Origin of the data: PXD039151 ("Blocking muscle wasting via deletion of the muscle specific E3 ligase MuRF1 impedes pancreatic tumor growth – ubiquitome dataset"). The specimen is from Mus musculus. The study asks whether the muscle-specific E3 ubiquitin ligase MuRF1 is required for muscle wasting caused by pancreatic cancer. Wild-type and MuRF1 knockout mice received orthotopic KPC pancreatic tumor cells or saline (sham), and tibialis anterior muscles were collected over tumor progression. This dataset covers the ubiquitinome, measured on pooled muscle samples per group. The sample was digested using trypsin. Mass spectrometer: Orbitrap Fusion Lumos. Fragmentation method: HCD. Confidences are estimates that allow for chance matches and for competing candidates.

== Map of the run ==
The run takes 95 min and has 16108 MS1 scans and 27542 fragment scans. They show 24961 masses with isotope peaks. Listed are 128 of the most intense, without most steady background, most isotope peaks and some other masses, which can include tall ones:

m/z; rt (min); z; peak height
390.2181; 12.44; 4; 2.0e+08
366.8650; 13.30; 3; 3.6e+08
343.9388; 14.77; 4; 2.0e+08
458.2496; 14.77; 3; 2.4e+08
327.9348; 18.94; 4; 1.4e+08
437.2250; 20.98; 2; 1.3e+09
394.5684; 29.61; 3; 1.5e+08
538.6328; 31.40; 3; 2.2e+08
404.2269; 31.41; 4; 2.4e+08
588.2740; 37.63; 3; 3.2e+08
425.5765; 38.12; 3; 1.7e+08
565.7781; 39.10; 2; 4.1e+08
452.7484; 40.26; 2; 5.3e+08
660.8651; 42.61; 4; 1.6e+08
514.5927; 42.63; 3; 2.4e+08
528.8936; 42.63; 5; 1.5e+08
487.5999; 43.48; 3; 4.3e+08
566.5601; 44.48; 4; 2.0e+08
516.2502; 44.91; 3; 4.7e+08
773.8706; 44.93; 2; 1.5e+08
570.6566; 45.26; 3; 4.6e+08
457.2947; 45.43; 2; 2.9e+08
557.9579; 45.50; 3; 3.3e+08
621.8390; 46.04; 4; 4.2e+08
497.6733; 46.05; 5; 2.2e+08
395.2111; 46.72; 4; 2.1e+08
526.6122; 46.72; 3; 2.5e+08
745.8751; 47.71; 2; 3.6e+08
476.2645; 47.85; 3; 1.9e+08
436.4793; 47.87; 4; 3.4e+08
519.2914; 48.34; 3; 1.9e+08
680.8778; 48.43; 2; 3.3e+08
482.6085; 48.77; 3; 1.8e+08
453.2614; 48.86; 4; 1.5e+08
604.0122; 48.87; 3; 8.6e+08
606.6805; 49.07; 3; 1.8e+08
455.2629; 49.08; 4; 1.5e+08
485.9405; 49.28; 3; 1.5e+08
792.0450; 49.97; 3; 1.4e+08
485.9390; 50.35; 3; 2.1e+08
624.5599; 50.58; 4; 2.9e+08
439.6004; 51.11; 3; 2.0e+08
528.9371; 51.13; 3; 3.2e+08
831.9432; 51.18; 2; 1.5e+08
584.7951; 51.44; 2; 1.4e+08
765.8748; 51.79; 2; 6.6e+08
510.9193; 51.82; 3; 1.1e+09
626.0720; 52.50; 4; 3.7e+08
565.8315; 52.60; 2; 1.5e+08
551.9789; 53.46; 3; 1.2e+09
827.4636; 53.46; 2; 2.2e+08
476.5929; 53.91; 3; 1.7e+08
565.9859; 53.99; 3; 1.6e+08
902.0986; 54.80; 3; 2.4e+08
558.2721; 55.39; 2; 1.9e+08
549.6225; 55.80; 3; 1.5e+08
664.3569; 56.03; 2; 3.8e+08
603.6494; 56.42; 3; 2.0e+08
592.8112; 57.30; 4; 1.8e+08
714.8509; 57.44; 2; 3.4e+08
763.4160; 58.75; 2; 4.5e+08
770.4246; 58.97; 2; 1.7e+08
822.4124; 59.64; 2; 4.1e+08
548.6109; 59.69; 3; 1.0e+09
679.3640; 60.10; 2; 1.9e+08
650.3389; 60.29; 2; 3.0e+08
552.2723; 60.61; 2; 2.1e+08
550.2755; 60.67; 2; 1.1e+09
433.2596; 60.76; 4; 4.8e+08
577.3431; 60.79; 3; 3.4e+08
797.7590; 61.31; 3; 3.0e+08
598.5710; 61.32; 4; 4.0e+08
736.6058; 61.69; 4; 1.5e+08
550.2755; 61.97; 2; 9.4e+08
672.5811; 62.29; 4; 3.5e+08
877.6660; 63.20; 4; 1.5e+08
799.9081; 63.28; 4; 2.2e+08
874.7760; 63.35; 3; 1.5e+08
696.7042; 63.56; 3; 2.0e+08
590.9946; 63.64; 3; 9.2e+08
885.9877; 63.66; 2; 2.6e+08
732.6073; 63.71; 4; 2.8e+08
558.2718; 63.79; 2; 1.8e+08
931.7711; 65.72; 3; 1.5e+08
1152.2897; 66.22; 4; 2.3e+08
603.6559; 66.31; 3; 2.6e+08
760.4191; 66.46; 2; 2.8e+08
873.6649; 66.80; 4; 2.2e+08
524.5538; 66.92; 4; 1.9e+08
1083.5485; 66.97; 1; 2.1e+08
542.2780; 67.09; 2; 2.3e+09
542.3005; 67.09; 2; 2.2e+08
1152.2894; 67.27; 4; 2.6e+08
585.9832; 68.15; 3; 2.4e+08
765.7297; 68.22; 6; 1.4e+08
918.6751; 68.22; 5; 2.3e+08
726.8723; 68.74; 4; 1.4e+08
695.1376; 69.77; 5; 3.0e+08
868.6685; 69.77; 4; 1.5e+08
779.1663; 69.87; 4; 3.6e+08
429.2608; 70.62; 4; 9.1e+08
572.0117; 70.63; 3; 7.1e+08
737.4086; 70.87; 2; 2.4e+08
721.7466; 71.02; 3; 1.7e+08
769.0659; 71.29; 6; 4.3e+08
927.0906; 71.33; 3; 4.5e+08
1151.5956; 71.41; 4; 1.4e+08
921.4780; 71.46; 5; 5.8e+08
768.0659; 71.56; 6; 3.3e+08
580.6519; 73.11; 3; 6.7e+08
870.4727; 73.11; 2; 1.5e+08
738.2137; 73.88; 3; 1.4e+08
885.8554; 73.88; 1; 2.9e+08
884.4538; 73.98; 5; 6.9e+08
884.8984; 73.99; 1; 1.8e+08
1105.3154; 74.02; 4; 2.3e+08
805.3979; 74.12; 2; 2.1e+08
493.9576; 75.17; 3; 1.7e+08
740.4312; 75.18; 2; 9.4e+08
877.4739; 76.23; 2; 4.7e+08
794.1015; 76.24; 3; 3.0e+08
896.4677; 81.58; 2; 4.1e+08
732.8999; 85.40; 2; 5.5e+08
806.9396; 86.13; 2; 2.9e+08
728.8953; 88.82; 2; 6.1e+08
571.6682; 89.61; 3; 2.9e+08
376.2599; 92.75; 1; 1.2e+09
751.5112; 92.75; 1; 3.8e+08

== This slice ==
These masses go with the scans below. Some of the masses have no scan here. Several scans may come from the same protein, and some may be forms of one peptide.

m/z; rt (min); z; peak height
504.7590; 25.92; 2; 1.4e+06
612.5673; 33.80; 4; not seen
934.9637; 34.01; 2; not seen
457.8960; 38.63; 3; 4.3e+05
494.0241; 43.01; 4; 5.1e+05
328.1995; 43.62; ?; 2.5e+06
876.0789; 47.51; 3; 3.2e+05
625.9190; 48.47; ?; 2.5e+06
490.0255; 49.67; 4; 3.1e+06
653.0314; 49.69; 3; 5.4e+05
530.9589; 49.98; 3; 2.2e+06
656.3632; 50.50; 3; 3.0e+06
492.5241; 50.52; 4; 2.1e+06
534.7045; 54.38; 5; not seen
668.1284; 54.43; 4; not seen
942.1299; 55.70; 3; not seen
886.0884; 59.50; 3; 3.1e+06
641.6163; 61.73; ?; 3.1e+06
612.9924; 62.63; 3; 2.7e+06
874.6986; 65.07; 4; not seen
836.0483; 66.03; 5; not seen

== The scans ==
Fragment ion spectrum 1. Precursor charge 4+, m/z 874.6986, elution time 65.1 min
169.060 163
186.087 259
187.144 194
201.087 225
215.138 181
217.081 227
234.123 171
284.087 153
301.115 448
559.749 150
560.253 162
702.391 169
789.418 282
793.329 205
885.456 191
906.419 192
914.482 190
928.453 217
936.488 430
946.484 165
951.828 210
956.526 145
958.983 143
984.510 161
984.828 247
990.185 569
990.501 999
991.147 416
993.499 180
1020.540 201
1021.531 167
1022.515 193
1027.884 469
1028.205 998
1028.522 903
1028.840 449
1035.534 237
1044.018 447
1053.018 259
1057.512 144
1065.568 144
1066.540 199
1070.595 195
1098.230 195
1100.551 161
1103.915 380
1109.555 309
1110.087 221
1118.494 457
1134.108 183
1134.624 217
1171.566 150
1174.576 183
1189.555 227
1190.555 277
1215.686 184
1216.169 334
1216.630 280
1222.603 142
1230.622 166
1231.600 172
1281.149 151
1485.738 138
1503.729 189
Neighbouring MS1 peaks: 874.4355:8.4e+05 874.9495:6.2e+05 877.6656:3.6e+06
Best match: GQDLIDNN[Deamidated]GHYQVIVTRSFTSLVFSNGVERK with an M+1 precursor (60%); or GQDLIDNNGHYQ[Deamidated]VIVTRSFTSLVFSNGVERK with an M+1 precursor (15%); or GQDLIDN[Deamidated]NGHYQVIVTRSFTSLVFSNGVERK with an M+1 precursor (10%)
Protein: Titin (Ttn, A2ASS6)
Fragment annotation under the best match: y26^3+ = 990.185, y27^3+ = 1027.884, b3 = 301.115, y8 = 936.488, y29^3+ = 1103.915, y7 = 789.418, b2 = 186.087, y25^3+ = 951.828, y16^2+ = 914.482, y20^2+ = 1134.108, y6 = 702.391, b22^2+ = 1230.622, b2-NH3 = 169.060, b3-NH3 = 284.087, y28^3+ = 1065.568

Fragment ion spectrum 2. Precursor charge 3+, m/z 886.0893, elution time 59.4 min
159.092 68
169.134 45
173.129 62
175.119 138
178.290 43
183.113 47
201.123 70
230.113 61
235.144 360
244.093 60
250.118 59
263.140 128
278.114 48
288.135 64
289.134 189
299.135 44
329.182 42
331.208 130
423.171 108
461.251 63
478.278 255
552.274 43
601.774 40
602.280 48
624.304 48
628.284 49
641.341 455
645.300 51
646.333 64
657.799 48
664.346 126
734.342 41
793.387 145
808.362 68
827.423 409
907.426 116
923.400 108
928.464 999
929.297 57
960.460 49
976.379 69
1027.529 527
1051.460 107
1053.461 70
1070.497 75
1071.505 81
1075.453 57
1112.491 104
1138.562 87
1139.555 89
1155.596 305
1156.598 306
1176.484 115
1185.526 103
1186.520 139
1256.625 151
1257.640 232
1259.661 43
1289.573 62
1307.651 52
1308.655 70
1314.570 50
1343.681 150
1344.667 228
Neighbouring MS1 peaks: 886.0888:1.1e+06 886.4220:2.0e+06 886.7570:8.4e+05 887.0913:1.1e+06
Best match: YVC[Carbamidomethyl]KIENYDQSTQVTWYFGVR (99%)
Protein: Titin (Ttn, A2ASS6)
Fragment annotation: y7 = 928.464, y8 = 1027.529, y5 = 641.341, y6 = 827.423, a2 = 235.144, y9 M+1 = 1156.598, y9 = 1155.596, y4 = 478.278, C[Carbamidomethyl]K internal = 289.134, y10 = 1256.625, y11 = 1343.681, b6 = 793.387, b9 M+1 = 1186.520, y1 = 175.119, y3 = 331.208, b2 = 263.140, b5 = 664.346, b7 = 907.426, b3 = 423.171, b9 = 1185.526, y9-NH3 = 1138.562, b8 M+1 = 1071.505, b8 = 1070.497, VT internal = 201.123, b8-NH3 = 1053.461, immonium W = 159.092, TW internal = 288.135, b5-H2O = 646.333, y4-NH3 = 461.251, VT-CO internal = 173.129, TQ internal = 230.113, EN internal = 244.093, NY-CO internal = 250.118, NY internal = 278.114, y5-NH3 = 624.304, VT-H2O internal = 183.113, TQV internal = 329.182

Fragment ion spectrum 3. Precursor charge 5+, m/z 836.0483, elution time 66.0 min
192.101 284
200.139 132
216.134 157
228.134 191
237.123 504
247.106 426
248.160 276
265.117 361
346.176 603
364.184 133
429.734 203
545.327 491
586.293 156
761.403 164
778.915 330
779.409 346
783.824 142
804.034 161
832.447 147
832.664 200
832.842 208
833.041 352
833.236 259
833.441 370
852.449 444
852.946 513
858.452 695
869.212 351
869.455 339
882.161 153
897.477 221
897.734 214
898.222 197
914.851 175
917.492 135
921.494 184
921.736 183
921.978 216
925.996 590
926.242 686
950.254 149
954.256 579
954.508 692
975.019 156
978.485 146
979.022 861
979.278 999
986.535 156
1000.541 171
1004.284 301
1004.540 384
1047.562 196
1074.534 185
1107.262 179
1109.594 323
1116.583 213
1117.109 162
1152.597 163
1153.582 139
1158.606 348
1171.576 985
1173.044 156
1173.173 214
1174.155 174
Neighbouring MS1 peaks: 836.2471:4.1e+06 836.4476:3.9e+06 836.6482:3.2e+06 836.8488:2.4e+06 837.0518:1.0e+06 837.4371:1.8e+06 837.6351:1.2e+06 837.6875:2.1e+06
Best match: YTVINLFGKTSYQFRVIAENKFGLSKPSEPSEPTVTK (90%)
Protein: Titin (Ttn, A2ASS6)
Fragment annotation: y11 = 1171.576, y8 = 858.452, b3-H2O = 346.176, y16^2+ M+1 = 852.946, a2 = 237.123, y5 = 545.327, y16^2+ = 852.449, b2-H2O = 247.106, b7-H2O = 833.441, b2 = 265.117, y15^2+ = 778.915, y2 = 248.160, y8^2+ = 429.734, y28^3+ = 1047.562, y10 = 1074.534, y7 = 761.403, y11^2+ = 586.293, prec-H2O^5+ = 832.447, y11-H2O = 1153.582, b3 = 364.184

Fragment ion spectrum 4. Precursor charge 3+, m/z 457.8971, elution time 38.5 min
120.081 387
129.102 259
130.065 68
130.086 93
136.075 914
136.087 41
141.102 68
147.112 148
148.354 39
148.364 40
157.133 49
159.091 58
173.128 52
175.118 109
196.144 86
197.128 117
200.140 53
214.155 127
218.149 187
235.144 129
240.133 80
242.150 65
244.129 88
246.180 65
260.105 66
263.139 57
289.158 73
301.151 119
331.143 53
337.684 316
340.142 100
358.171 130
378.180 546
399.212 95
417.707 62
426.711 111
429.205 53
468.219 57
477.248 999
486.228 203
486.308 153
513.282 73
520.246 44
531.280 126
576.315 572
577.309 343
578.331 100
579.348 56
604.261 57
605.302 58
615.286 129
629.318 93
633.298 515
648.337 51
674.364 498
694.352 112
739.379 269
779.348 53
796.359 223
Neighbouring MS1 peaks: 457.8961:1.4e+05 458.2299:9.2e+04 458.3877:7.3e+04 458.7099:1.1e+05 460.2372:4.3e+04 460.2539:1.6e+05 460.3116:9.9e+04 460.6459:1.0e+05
Best match: K[GG]DAGFYVVC[Carbamidomethyl]AK (99%)
Protein: Titin (Ttn, A2ASS6)
Fragment annotation: y4 = 477.248, immonium Y = 136.075, y5 = 576.315, y3 = 378.180, b5 = 633.298, immonium F = 120.081, y6 = 739.379, y1-H2O = 129.102, b6 = 796.359, b4 = 486.228, y2 = 218.149, y1 = 147.112, b2 = 358.171, b5-H2O = 615.286, YV-CO internal = 235.144, y1-NH3 = 130.086, VC[Carbamidomethyl] internal = 260.105, a5 = 605.302, YV internal = 263.139, b4-H2O = 468.219, VC[Carbamidomethyl]A internal = 331.143, y2-H2O = 200.140, b3 = 429.205

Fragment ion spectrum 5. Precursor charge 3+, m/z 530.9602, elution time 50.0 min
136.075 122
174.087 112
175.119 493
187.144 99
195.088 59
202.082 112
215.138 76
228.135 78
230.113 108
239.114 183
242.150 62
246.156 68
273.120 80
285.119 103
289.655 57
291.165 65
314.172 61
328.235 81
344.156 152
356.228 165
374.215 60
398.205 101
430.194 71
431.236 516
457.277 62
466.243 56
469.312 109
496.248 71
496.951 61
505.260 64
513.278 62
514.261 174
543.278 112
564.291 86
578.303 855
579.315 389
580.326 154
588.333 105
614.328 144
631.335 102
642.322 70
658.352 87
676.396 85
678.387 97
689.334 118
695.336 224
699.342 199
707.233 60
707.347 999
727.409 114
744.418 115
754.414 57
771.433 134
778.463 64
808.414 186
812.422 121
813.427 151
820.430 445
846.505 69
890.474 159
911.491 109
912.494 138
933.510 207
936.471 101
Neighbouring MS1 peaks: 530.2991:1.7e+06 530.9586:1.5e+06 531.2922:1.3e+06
Best match: NSTIK[GG]IIEFGQAR (99%)
Protein: Titin (Ttn, A2ASS6)
Fragment annotation: y6 = 707.347, y5 = 578.303, y4 = 431.236, y1 = 175.119, y7 = 820.430, y8 = 933.510, IK[GG] internal = 356.228, b6 = 771.433, y6-H2O = 689.334, b2 = 202.082, a2 = 174.087, IK[GG]I internal = 469.312, y9^2+ = 588.333, b3-H2O = 285.119, b4-H2O = 398.205, TI-CO internal = 187.144, b5 = 658.352, IK[GG]-CO internal = 328.235, TI internal = 215.138, y2 = 246.156, TIK[GG] internal = 457.277, y3 = 374.215, y5^2+ = 289.655, b6-NH3 = 754.414

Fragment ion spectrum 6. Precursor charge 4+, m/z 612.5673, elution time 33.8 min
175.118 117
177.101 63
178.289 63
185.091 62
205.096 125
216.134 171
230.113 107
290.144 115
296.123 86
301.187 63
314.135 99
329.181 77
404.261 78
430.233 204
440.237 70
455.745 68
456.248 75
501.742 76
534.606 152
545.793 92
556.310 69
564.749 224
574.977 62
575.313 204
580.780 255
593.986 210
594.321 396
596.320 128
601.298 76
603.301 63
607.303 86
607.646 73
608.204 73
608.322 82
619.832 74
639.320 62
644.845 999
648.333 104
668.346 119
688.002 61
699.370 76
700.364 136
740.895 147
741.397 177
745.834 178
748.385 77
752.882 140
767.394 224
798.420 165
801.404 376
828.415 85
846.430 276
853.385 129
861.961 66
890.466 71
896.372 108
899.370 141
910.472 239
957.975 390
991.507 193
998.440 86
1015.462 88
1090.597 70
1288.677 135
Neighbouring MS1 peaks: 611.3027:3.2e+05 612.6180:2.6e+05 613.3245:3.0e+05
Best match: FGLSKPSEPSEPTVTK[GG]EDKTR (98%)
Protein: Titin (Ttn, A2ASS6)
Fragment annotation: y10^2+ = 644.845, y16^2+ = 957.975, y13^2+ = 801.404, b8 = 846.430, y20^3+ = 767.394, y10^3+ = 430.233, y7 = 991.507, SK internal = 216.134, y13^3+ = 534.606, y12^2+ = 752.882, b7-NH3 = 700.364, y10 = 1288.677, y9^2+ = 596.320, b2 = 205.096, y1 = 175.118, y5 = 648.333, PSE internal = 314.135, y8^2+ = 545.793, PSE-H2O internal = 296.123, b8-H2O = 828.415, y3 = 404.261, y19^3+ = 748.385, b7-H2O = 699.370, y6 = 890.466, y8 = 1090.597, a2 = 177.101, PS internal = 185.091

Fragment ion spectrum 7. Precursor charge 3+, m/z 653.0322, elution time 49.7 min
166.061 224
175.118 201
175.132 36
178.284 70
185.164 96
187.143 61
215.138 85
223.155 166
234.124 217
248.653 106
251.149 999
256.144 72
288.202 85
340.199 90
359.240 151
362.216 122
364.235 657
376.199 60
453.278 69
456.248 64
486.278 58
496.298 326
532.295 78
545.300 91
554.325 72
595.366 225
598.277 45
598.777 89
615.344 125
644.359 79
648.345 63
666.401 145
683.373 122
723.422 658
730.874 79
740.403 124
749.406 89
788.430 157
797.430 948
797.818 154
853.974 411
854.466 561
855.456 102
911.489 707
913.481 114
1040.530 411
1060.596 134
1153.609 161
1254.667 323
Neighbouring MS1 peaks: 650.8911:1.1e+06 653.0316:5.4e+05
Best match: IHLPK[GG]TLEGMGAVHALR (99%)
Protein: Titin (Ttn, A2ASS6)
Fragment annotation: b2 = 251.149, y14^2+ = 797.430, y9 = 911.489, y7 = 723.422, b3 = 364.235, y8 = 854.466, y15^2+ = 853.974, y10 = 1040.530, y4 = 496.298, y12 = 1254.667, y5 = 595.366, y1 = 175.118, a2 = 223.155, y11 = 1153.609, y14-H2O^2+ = 788.430, y3 = 359.240, y6 = 666.401, y7^2+ = 362.216, PK[GG]TLE internal = 683.373, y4^2+ = 248.653, PK[GG] internal = 340.199, TL internal = 215.138, y2 = 288.202, LPK[GG]T internal = 554.325, y9^2+ = 456.248, TL-CO internal = 187.143

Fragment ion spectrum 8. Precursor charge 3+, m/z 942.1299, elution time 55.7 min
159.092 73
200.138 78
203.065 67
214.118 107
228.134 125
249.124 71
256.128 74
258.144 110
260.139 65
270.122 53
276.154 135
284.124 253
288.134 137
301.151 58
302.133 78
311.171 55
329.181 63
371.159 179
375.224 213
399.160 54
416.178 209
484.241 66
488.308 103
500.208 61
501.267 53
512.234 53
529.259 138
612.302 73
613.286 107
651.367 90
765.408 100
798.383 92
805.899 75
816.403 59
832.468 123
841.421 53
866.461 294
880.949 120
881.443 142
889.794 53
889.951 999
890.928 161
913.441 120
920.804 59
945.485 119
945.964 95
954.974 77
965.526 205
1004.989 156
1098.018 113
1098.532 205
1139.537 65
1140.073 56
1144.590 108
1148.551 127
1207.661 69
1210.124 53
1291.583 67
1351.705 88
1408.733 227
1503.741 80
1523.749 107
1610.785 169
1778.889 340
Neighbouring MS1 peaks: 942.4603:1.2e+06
Best match: DSVNLTWTEPASDGGSK[GG]VTNYIVEK (99%)
Protein: Titin (Ttn, A2ASS6)
Fragment annotation: y16^2+ = 889.951, y16 = 1778.889, y7 = 866.461, b3-H2O = 284.124, y12 = 1408.733, y3 = 375.224, b4 = 416.178, y8 = 965.526, y14 = 1610.785, y18^2+ = 1004.989, y16-NH3^2+ = 881.443, b5 = 529.259, TW internal = 288.134, y2 = 276.154, y20^2+ = 1148.551, NL internal = 228.134, y16-H2O^2+ = 880.949, y19^2+ = 1098.018, y2-H2O = 258.144, VN internal = 214.118, y13 = 1523.749, b6-NH3 = 613.286, y4 = 488.308, y6 = 765.408, y17-NH3^2+ = 945.964, b7-H2O = 798.383, y5 = 651.367, y11 = 1351.705, b3 = 302.133, NL-CO internal = 200.138, y14^2+ = 805.899, PAS internal = 256.128, immonium W = 159.092, b6-H2O = 612.302, y9 = 1207.661, b2 = 203.065, y20-H2O^2+ = 1139.537, TW-CO internal = 260.139, NLT internal = 329.181, SVN internal = 301.151, NLT-H2O internal = 311.171, TW-H2O internal = 270.122, b5-NH3 = 512.234, a5 = 501.267, y15^2+ = 841.421

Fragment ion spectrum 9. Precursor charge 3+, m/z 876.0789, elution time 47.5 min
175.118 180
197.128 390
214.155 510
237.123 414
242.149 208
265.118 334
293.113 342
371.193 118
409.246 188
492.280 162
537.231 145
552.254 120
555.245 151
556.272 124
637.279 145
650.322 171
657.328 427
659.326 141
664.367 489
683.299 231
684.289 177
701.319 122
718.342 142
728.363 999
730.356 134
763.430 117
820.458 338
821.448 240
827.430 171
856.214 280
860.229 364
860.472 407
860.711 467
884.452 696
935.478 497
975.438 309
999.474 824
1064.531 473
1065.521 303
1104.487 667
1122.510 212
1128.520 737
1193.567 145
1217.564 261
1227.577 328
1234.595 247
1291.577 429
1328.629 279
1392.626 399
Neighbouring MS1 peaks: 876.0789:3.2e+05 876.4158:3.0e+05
Best match: QLENSEKYEITYEDGVATM[Oxidation]YVK (99%)
Protein: Titin (Ttn, A2ASS6)
Fragment annotation: y6 = 728.363, y9 = 999.474, y10 = 1128.520, y8 = 884.452, b9-NH3 = 1104.487, a2 = 214.155, y9-CH4SO = 935.478, y6-CH4SO = 664.367, y11 = 1291.577, y5 = 657.328, TY-CO internal = 237.123, y12 = 1392.626, YE internal = 293.113, y8-CH4SO = 820.458, TY internal = 265.118, b8-NH3 = 975.438, y12-CH4SO = 1328.629, b10-NH3 = 1217.564, b10 = 1234.595, b6-H2O = 683.299, b2 = 242.149, y3 = 409.246, b6-NH3 = 684.289, y7 = 827.430, y4-CH4SO = 492.280, b5-NH3 = 555.245, y11-H2O^2+ = 637.279, b11-H2O^2+ = 659.326, y4 = 556.272, b6 = 701.319, b9-H2O^2+ = 552.254, b3 = 371.193, y7-CH4SO = 763.430

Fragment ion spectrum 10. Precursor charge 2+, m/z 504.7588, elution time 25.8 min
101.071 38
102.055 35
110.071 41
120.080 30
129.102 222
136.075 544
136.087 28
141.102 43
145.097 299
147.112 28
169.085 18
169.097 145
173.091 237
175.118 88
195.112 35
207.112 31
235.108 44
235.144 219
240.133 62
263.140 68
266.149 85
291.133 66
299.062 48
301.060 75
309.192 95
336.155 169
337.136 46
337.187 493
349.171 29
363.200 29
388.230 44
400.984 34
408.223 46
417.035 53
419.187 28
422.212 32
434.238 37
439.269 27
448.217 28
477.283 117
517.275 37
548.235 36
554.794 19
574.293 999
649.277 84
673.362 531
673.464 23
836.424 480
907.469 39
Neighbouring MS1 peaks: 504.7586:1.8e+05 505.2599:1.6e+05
Best match: TAYVGENVR (99%)
Protein: Titin (Ttn, A2ASS6)
Fragment annotation: y5 = 574.293, immonium Y = 136.075, y6 = 673.362, y6^2+ = 337.187, y7 = 836.424, a2 = 145.097, b2 = 173.091, YV-CO internal = 235.144, b3 = 336.155, y1 = 175.118, YV internal = 263.140, y3 = 388.230, AY internal = 235.108, y8 = 907.469, y4 = 517.275, immonium E = 102.055, AY-CO internal = 207.112

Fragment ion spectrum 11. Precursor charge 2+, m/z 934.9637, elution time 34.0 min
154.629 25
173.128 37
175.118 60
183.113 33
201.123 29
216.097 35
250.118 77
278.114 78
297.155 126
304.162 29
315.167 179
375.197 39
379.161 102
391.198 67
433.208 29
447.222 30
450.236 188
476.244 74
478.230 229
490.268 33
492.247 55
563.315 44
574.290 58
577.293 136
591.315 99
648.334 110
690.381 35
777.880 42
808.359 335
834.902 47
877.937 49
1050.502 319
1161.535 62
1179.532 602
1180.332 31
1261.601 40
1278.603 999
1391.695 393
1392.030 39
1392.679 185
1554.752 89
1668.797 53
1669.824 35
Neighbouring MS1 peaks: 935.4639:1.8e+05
Best match: VTNYIVEK[GG]C[Carbamidomethyl]ATTAER (99%)
Protein: Titin (Ttn, A2ASS6)
Fragment annotation: y10 = 1278.603, y9 = 1179.532, y11 = 1391.695, y7 = 808.359, y8 = 1050.502, b4 = 478.230, a4 = 450.236, b3 = 315.167, y5 = 577.293, b3-H2O = 297.155, y6 = 648.334, TNY internal = 379.161, b5 = 591.315, y12 = 1554.752, NY internal = 278.114, NY-CO internal = 250.118, y4 = 476.244, NYI internal = 391.198, y9-H2O = 1161.535, y1 = 175.118, b5-NH3 = 574.290, TNYI internal = 492.247, y13 = 1668.797, y13^2+ = 834.902, a5 = 563.315, y12^2+ = 777.880, y3 = 375.197, a2 = 173.128, b6 = 690.381, TN internal = 216.097, b2-H2O = 183.113, NYIV internal = 490.268, y2 = 304.162, b2 = 201.123

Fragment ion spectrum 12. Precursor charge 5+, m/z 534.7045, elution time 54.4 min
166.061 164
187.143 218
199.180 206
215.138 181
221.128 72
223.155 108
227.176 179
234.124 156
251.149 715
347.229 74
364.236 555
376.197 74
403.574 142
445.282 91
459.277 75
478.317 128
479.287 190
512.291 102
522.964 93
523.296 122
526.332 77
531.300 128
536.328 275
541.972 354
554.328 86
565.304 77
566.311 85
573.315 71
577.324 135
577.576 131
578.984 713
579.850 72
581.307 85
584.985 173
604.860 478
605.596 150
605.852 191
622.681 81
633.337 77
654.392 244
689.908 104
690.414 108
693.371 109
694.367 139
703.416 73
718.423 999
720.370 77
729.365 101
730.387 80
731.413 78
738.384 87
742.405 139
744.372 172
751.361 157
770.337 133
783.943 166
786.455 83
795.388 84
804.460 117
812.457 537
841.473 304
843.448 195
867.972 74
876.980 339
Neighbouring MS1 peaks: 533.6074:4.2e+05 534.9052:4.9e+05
Compared with scan 7, this peptide measures about 712.41 Da heavier. Recurring here: that scan's b2 and b3. Moved by the same mass, divided by the ion's charge: scan 7's y4^2+ to 604.860 (y11^2+ here), y7^2+ to 718.423 (y14^2+ here), y9^2+ to 812.457 (y16^2+ here).
Best match: IHLPK[GG]TLEGMGAVHALRGEVVSIK (99%)
Protein: Titin (Ttn, A2ASS6)
Fragment annotation: y14^2+ = 718.423, b2 = 251.149, b3 = 364.236, y16^2+ = 812.457, y11^2+ = 604.860, y16^3+ = 541.972, y17^2+ = 876.980, y10^2+ = 536.328, y12^2+ = 654.392, y14^3+ = 479.287, y4-NH3^2+ = 215.138, y17^3+ = 584.985, y15^2+ = 783.943, y11^3+ = 403.574, prec-NH3^5+ = 531.300, y15^3+ M+1 = 523.296, b6 = 804.460, y13^2+ M+1 = 690.414, a2 = 223.155, y13^2+ = 689.908, y15^3+ = 522.964, LPK[GG]T internal = 554.328, b6-H2O = 786.455, y18^3+ = 622.681, b7^2+ = 459.277, y3 = 347.229, y17-H2O^2+ = 867.972, b5 = 703.416

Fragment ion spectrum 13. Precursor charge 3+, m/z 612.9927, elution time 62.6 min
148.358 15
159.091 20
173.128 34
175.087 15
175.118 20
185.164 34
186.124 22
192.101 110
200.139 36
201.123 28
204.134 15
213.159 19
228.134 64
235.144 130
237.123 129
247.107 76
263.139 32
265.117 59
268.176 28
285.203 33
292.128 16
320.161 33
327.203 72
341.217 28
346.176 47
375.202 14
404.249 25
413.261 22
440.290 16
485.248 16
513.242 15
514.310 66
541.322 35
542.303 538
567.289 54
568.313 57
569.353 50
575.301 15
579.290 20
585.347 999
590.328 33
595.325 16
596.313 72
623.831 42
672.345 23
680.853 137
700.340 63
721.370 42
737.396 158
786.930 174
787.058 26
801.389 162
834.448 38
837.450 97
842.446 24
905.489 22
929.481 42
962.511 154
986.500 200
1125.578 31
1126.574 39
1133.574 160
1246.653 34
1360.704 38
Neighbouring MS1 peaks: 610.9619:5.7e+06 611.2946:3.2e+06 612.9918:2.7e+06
Best match: YTVINLFGKTSYQFR (99%)
Protein: Titin (Ttn, A2ASS6)
Fragment annotation: y8 = 986.500, y13^2+ = 786.930, y6 = 801.389, y9 = 1133.574, y12^2+ = 737.396, y11^2+ = 680.853, a2 = 237.123, y14^2+ = 837.450, b2-H2O = 247.107, VIN internal = 327.203, y5 = 700.340, b2 = 265.117, y9^2+ = 567.289, b3-H2O = 346.176, y7 = 929.481, y10^2+ = 623.831, y11 = 1360.704, y10 = 1246.653, INL internal = 341.217, y11-NH3^2+ = 672.345, y1 = 175.118, NLF internal = 375.202

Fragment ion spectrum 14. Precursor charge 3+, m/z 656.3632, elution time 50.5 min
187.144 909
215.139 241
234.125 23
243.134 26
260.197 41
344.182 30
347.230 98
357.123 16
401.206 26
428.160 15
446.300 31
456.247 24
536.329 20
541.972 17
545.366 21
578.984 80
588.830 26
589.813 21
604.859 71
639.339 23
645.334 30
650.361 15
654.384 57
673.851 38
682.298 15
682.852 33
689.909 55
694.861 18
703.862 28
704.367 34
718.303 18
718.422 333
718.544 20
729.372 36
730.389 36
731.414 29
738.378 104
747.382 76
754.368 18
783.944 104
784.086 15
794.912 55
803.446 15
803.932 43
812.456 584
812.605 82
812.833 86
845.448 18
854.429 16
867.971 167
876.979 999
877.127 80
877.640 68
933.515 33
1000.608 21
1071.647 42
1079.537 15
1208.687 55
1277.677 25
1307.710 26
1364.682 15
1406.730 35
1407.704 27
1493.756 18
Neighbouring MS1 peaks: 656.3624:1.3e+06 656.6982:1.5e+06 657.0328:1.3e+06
Against scan 12, this peptide measures about 702.42 Da lighter. Shared peaks include scan 12's y11^2+, y12^2+, y13^2+, y14^2+, y15^2+, y16^2+, y16^3+ and y17^2+.
Best match: TLEGMGAVHALRGEVVSIK (99%)
Protein: Titin (Ttn, A2ASS6)
Fragment annotation: y17^2+ = 876.979, a2 = 187.144, y16^2+ = 812.456, y14^2+ = 718.422, b2 = 215.139, y17-H2O^2+ = 867.971, y15^2+ = 783.944, y3 = 347.230, y11^2+ = 604.859, y12^2+ = 654.384, y13^2+ = 689.909, y16-NH3^2+ = 803.932, y10 = 1071.647, y2 = 260.197, y18^2+ = 933.515, y4 = 446.300, b3 = 344.182, LE internal = 243.134, b4 = 401.206, y9 = 1000.608, y5 = 545.366, y10^2+ = 536.329, b17-H2O^2+ = 845.448, y16^3+ = 541.972, prec-H2O^3+ = 650.361, y16-H2O^2+ = 803.446

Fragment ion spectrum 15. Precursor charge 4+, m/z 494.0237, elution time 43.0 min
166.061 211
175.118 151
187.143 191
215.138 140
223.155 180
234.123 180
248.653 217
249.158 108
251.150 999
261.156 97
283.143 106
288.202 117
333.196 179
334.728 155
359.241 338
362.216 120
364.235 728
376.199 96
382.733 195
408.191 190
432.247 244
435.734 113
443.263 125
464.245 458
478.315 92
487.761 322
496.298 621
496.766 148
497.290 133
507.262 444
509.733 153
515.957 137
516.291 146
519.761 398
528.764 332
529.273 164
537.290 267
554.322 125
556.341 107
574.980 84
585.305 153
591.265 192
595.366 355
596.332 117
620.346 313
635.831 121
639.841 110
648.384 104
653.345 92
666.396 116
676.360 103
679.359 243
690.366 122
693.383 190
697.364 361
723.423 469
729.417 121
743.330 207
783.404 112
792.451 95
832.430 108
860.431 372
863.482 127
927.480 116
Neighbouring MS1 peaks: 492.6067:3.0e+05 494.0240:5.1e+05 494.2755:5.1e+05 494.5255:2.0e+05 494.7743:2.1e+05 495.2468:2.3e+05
Compared with scan 7, this peptide measures about 15.99 Da heavier. Shared peaks include that scan's y2, y3, y4, y4^2+, y5, y6, y7 and y7^2+. Moved by the same mass, divided by the ion's charge: that scan's y9 to 927.480, y9^2+ to 464.245.
Best match: IHLPK[GG]TLEGM[Oxidation]GAVHALR (99%)
Protein: Titin (Ttn, A2ASS6)
Fragment annotation: b2 = 251.150, b3 = 364.235, y4 = 496.298, y7 = 723.423, y9^2+ = 464.245, y10-H2O^2+ = 519.761, y5 = 595.366, y3 = 359.241, y10^2+ = 528.764, y14^3+ = 537.290, y9-CH4SO^2+ = 432.247, y4^2+ = 248.653, TL-CO internal = 187.143, a2 = 223.155, y11^2+ = 585.305, y1 = 175.118, y10-CH4SO^2+ = 496.766, TL internal = 215.138, y9-CH4SO = 863.482, y12^2+ = 635.831, y7^2+ = 362.216, y2 = 288.202, y6 = 666.396, y9 = 927.480, y8^2+ = 435.734, y15^3+ = 574.980

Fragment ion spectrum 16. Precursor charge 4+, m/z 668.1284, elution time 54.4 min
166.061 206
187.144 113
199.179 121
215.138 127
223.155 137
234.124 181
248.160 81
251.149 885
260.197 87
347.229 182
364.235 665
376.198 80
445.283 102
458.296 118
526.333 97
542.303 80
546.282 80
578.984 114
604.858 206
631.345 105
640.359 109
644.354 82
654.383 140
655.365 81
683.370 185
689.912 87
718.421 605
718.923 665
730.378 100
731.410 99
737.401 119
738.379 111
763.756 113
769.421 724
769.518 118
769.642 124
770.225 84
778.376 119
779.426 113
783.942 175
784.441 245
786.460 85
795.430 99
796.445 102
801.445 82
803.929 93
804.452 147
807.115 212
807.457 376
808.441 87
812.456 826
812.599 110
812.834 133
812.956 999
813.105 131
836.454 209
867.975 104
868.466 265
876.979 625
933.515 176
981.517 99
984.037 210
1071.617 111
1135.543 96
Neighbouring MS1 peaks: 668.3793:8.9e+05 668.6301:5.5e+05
The same neutral mass as scan 12, at another charge and at about the same time. Shared peaks include that scan's y3, y11^2+, y12^2+, y13^2+, y14^2+, y15^2+, y16^2+ and y17^2+.
Best match: IHLPK[GG]TLEGMGAVHALRGEVVSIK (99%)
Protein: Titin (Ttn, A2ASS6)
Fragment annotation: y16^2+ M+1 = 812.956, b2 = 251.149, y16^2+ = 812.456, y21^3+ = 769.421, b3 = 364.235, y14^2+ M+1 = 718.923, y17^2+ = 876.979, y14^2+ = 718.421, y17-NH3^2+ = 868.466, y15^2+ M+1 = 784.441, y22^3+ = 807.115, y19^2+ = 984.037, y11^2+ = 604.858, PK[GG]TLE internal = 683.370, y3 = 347.229, y18^2+ = 933.515, y15^2+ = 783.942, y12^2+ = 654.383, a2 = 223.155, y4-NH3^2+ = 215.138, y17-H2O^2+ = 867.975, y16-NH3^2+ = 803.929, y2 = 260.197, y13^2+ = 689.912, b6-H2O = 786.460

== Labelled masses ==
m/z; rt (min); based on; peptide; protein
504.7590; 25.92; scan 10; TAYVGENVR; Ttn
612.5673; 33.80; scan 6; FGLSKPSEPSEPTVTK[GG]EDKTR; Ttn
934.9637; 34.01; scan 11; VTNYIVEK[GG]C[Carbamidomethyl]ATTAER; Ttn
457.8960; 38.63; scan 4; K[GG]DAGFYVVC[Carbamidomethyl]AK; Ttn
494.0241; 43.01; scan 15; IHLPK[GG]TLEGM[Oxidation]GAVHALR; Ttn
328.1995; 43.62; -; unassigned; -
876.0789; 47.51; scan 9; QLENSEKYEITYEDGVATM[Oxidation]YVK; Ttn
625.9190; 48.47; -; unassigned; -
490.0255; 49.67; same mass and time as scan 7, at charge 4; IHLPK[GG]TLEGMGAVHALR; Ttn
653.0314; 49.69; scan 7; IHLPK[GG]TLEGMGAVHALR; Ttn
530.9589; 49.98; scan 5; NSTIK[GG]IIEFGQAR; Ttn
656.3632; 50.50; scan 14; TLEGMGAVHALRGEVVSIK; Ttn
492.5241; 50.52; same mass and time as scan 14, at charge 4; TLEGMGAVHALRGEVVSIK; Ttn
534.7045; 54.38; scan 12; IHLPK[GG]TLEGMGAVHALRGEVVSIK; Ttn
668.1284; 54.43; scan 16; IHLPK[GG]TLEGMGAVHALRGEVVSIK; Ttn
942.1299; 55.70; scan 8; DSVNLTWTEPASDGGSK[GG]VTNYIVEK; Ttn
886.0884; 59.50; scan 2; YVC[Carbamidomethyl]KIENYDQSTQVTWYFGVR; Ttn
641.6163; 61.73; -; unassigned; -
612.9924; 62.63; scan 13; YTVINLFGKTSYQFR; Ttn
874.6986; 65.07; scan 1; GQDLIDNN[Deamidated]GHYQVIVTRSFTSLVFSNGVERK with an M+1 precursor (uncertain); Ttn
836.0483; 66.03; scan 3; YTVINLFGKTSYQFRVIAENKFGLSKPSEPSEPTVTK; Ttn

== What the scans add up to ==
- Scans 1, 2, 3, 4, 5, 6, 7, 8, 9, 10, 11, 12, 13, 14, 15 and 16: 14 peptides of Titin (Ttn, A2ASS6). These scans cover residues 32814-32837, 32853-32893, 32925-32956, 32968-33009, 33173-33185, 33376-33418 and 33488-33496 of its 35213 residues.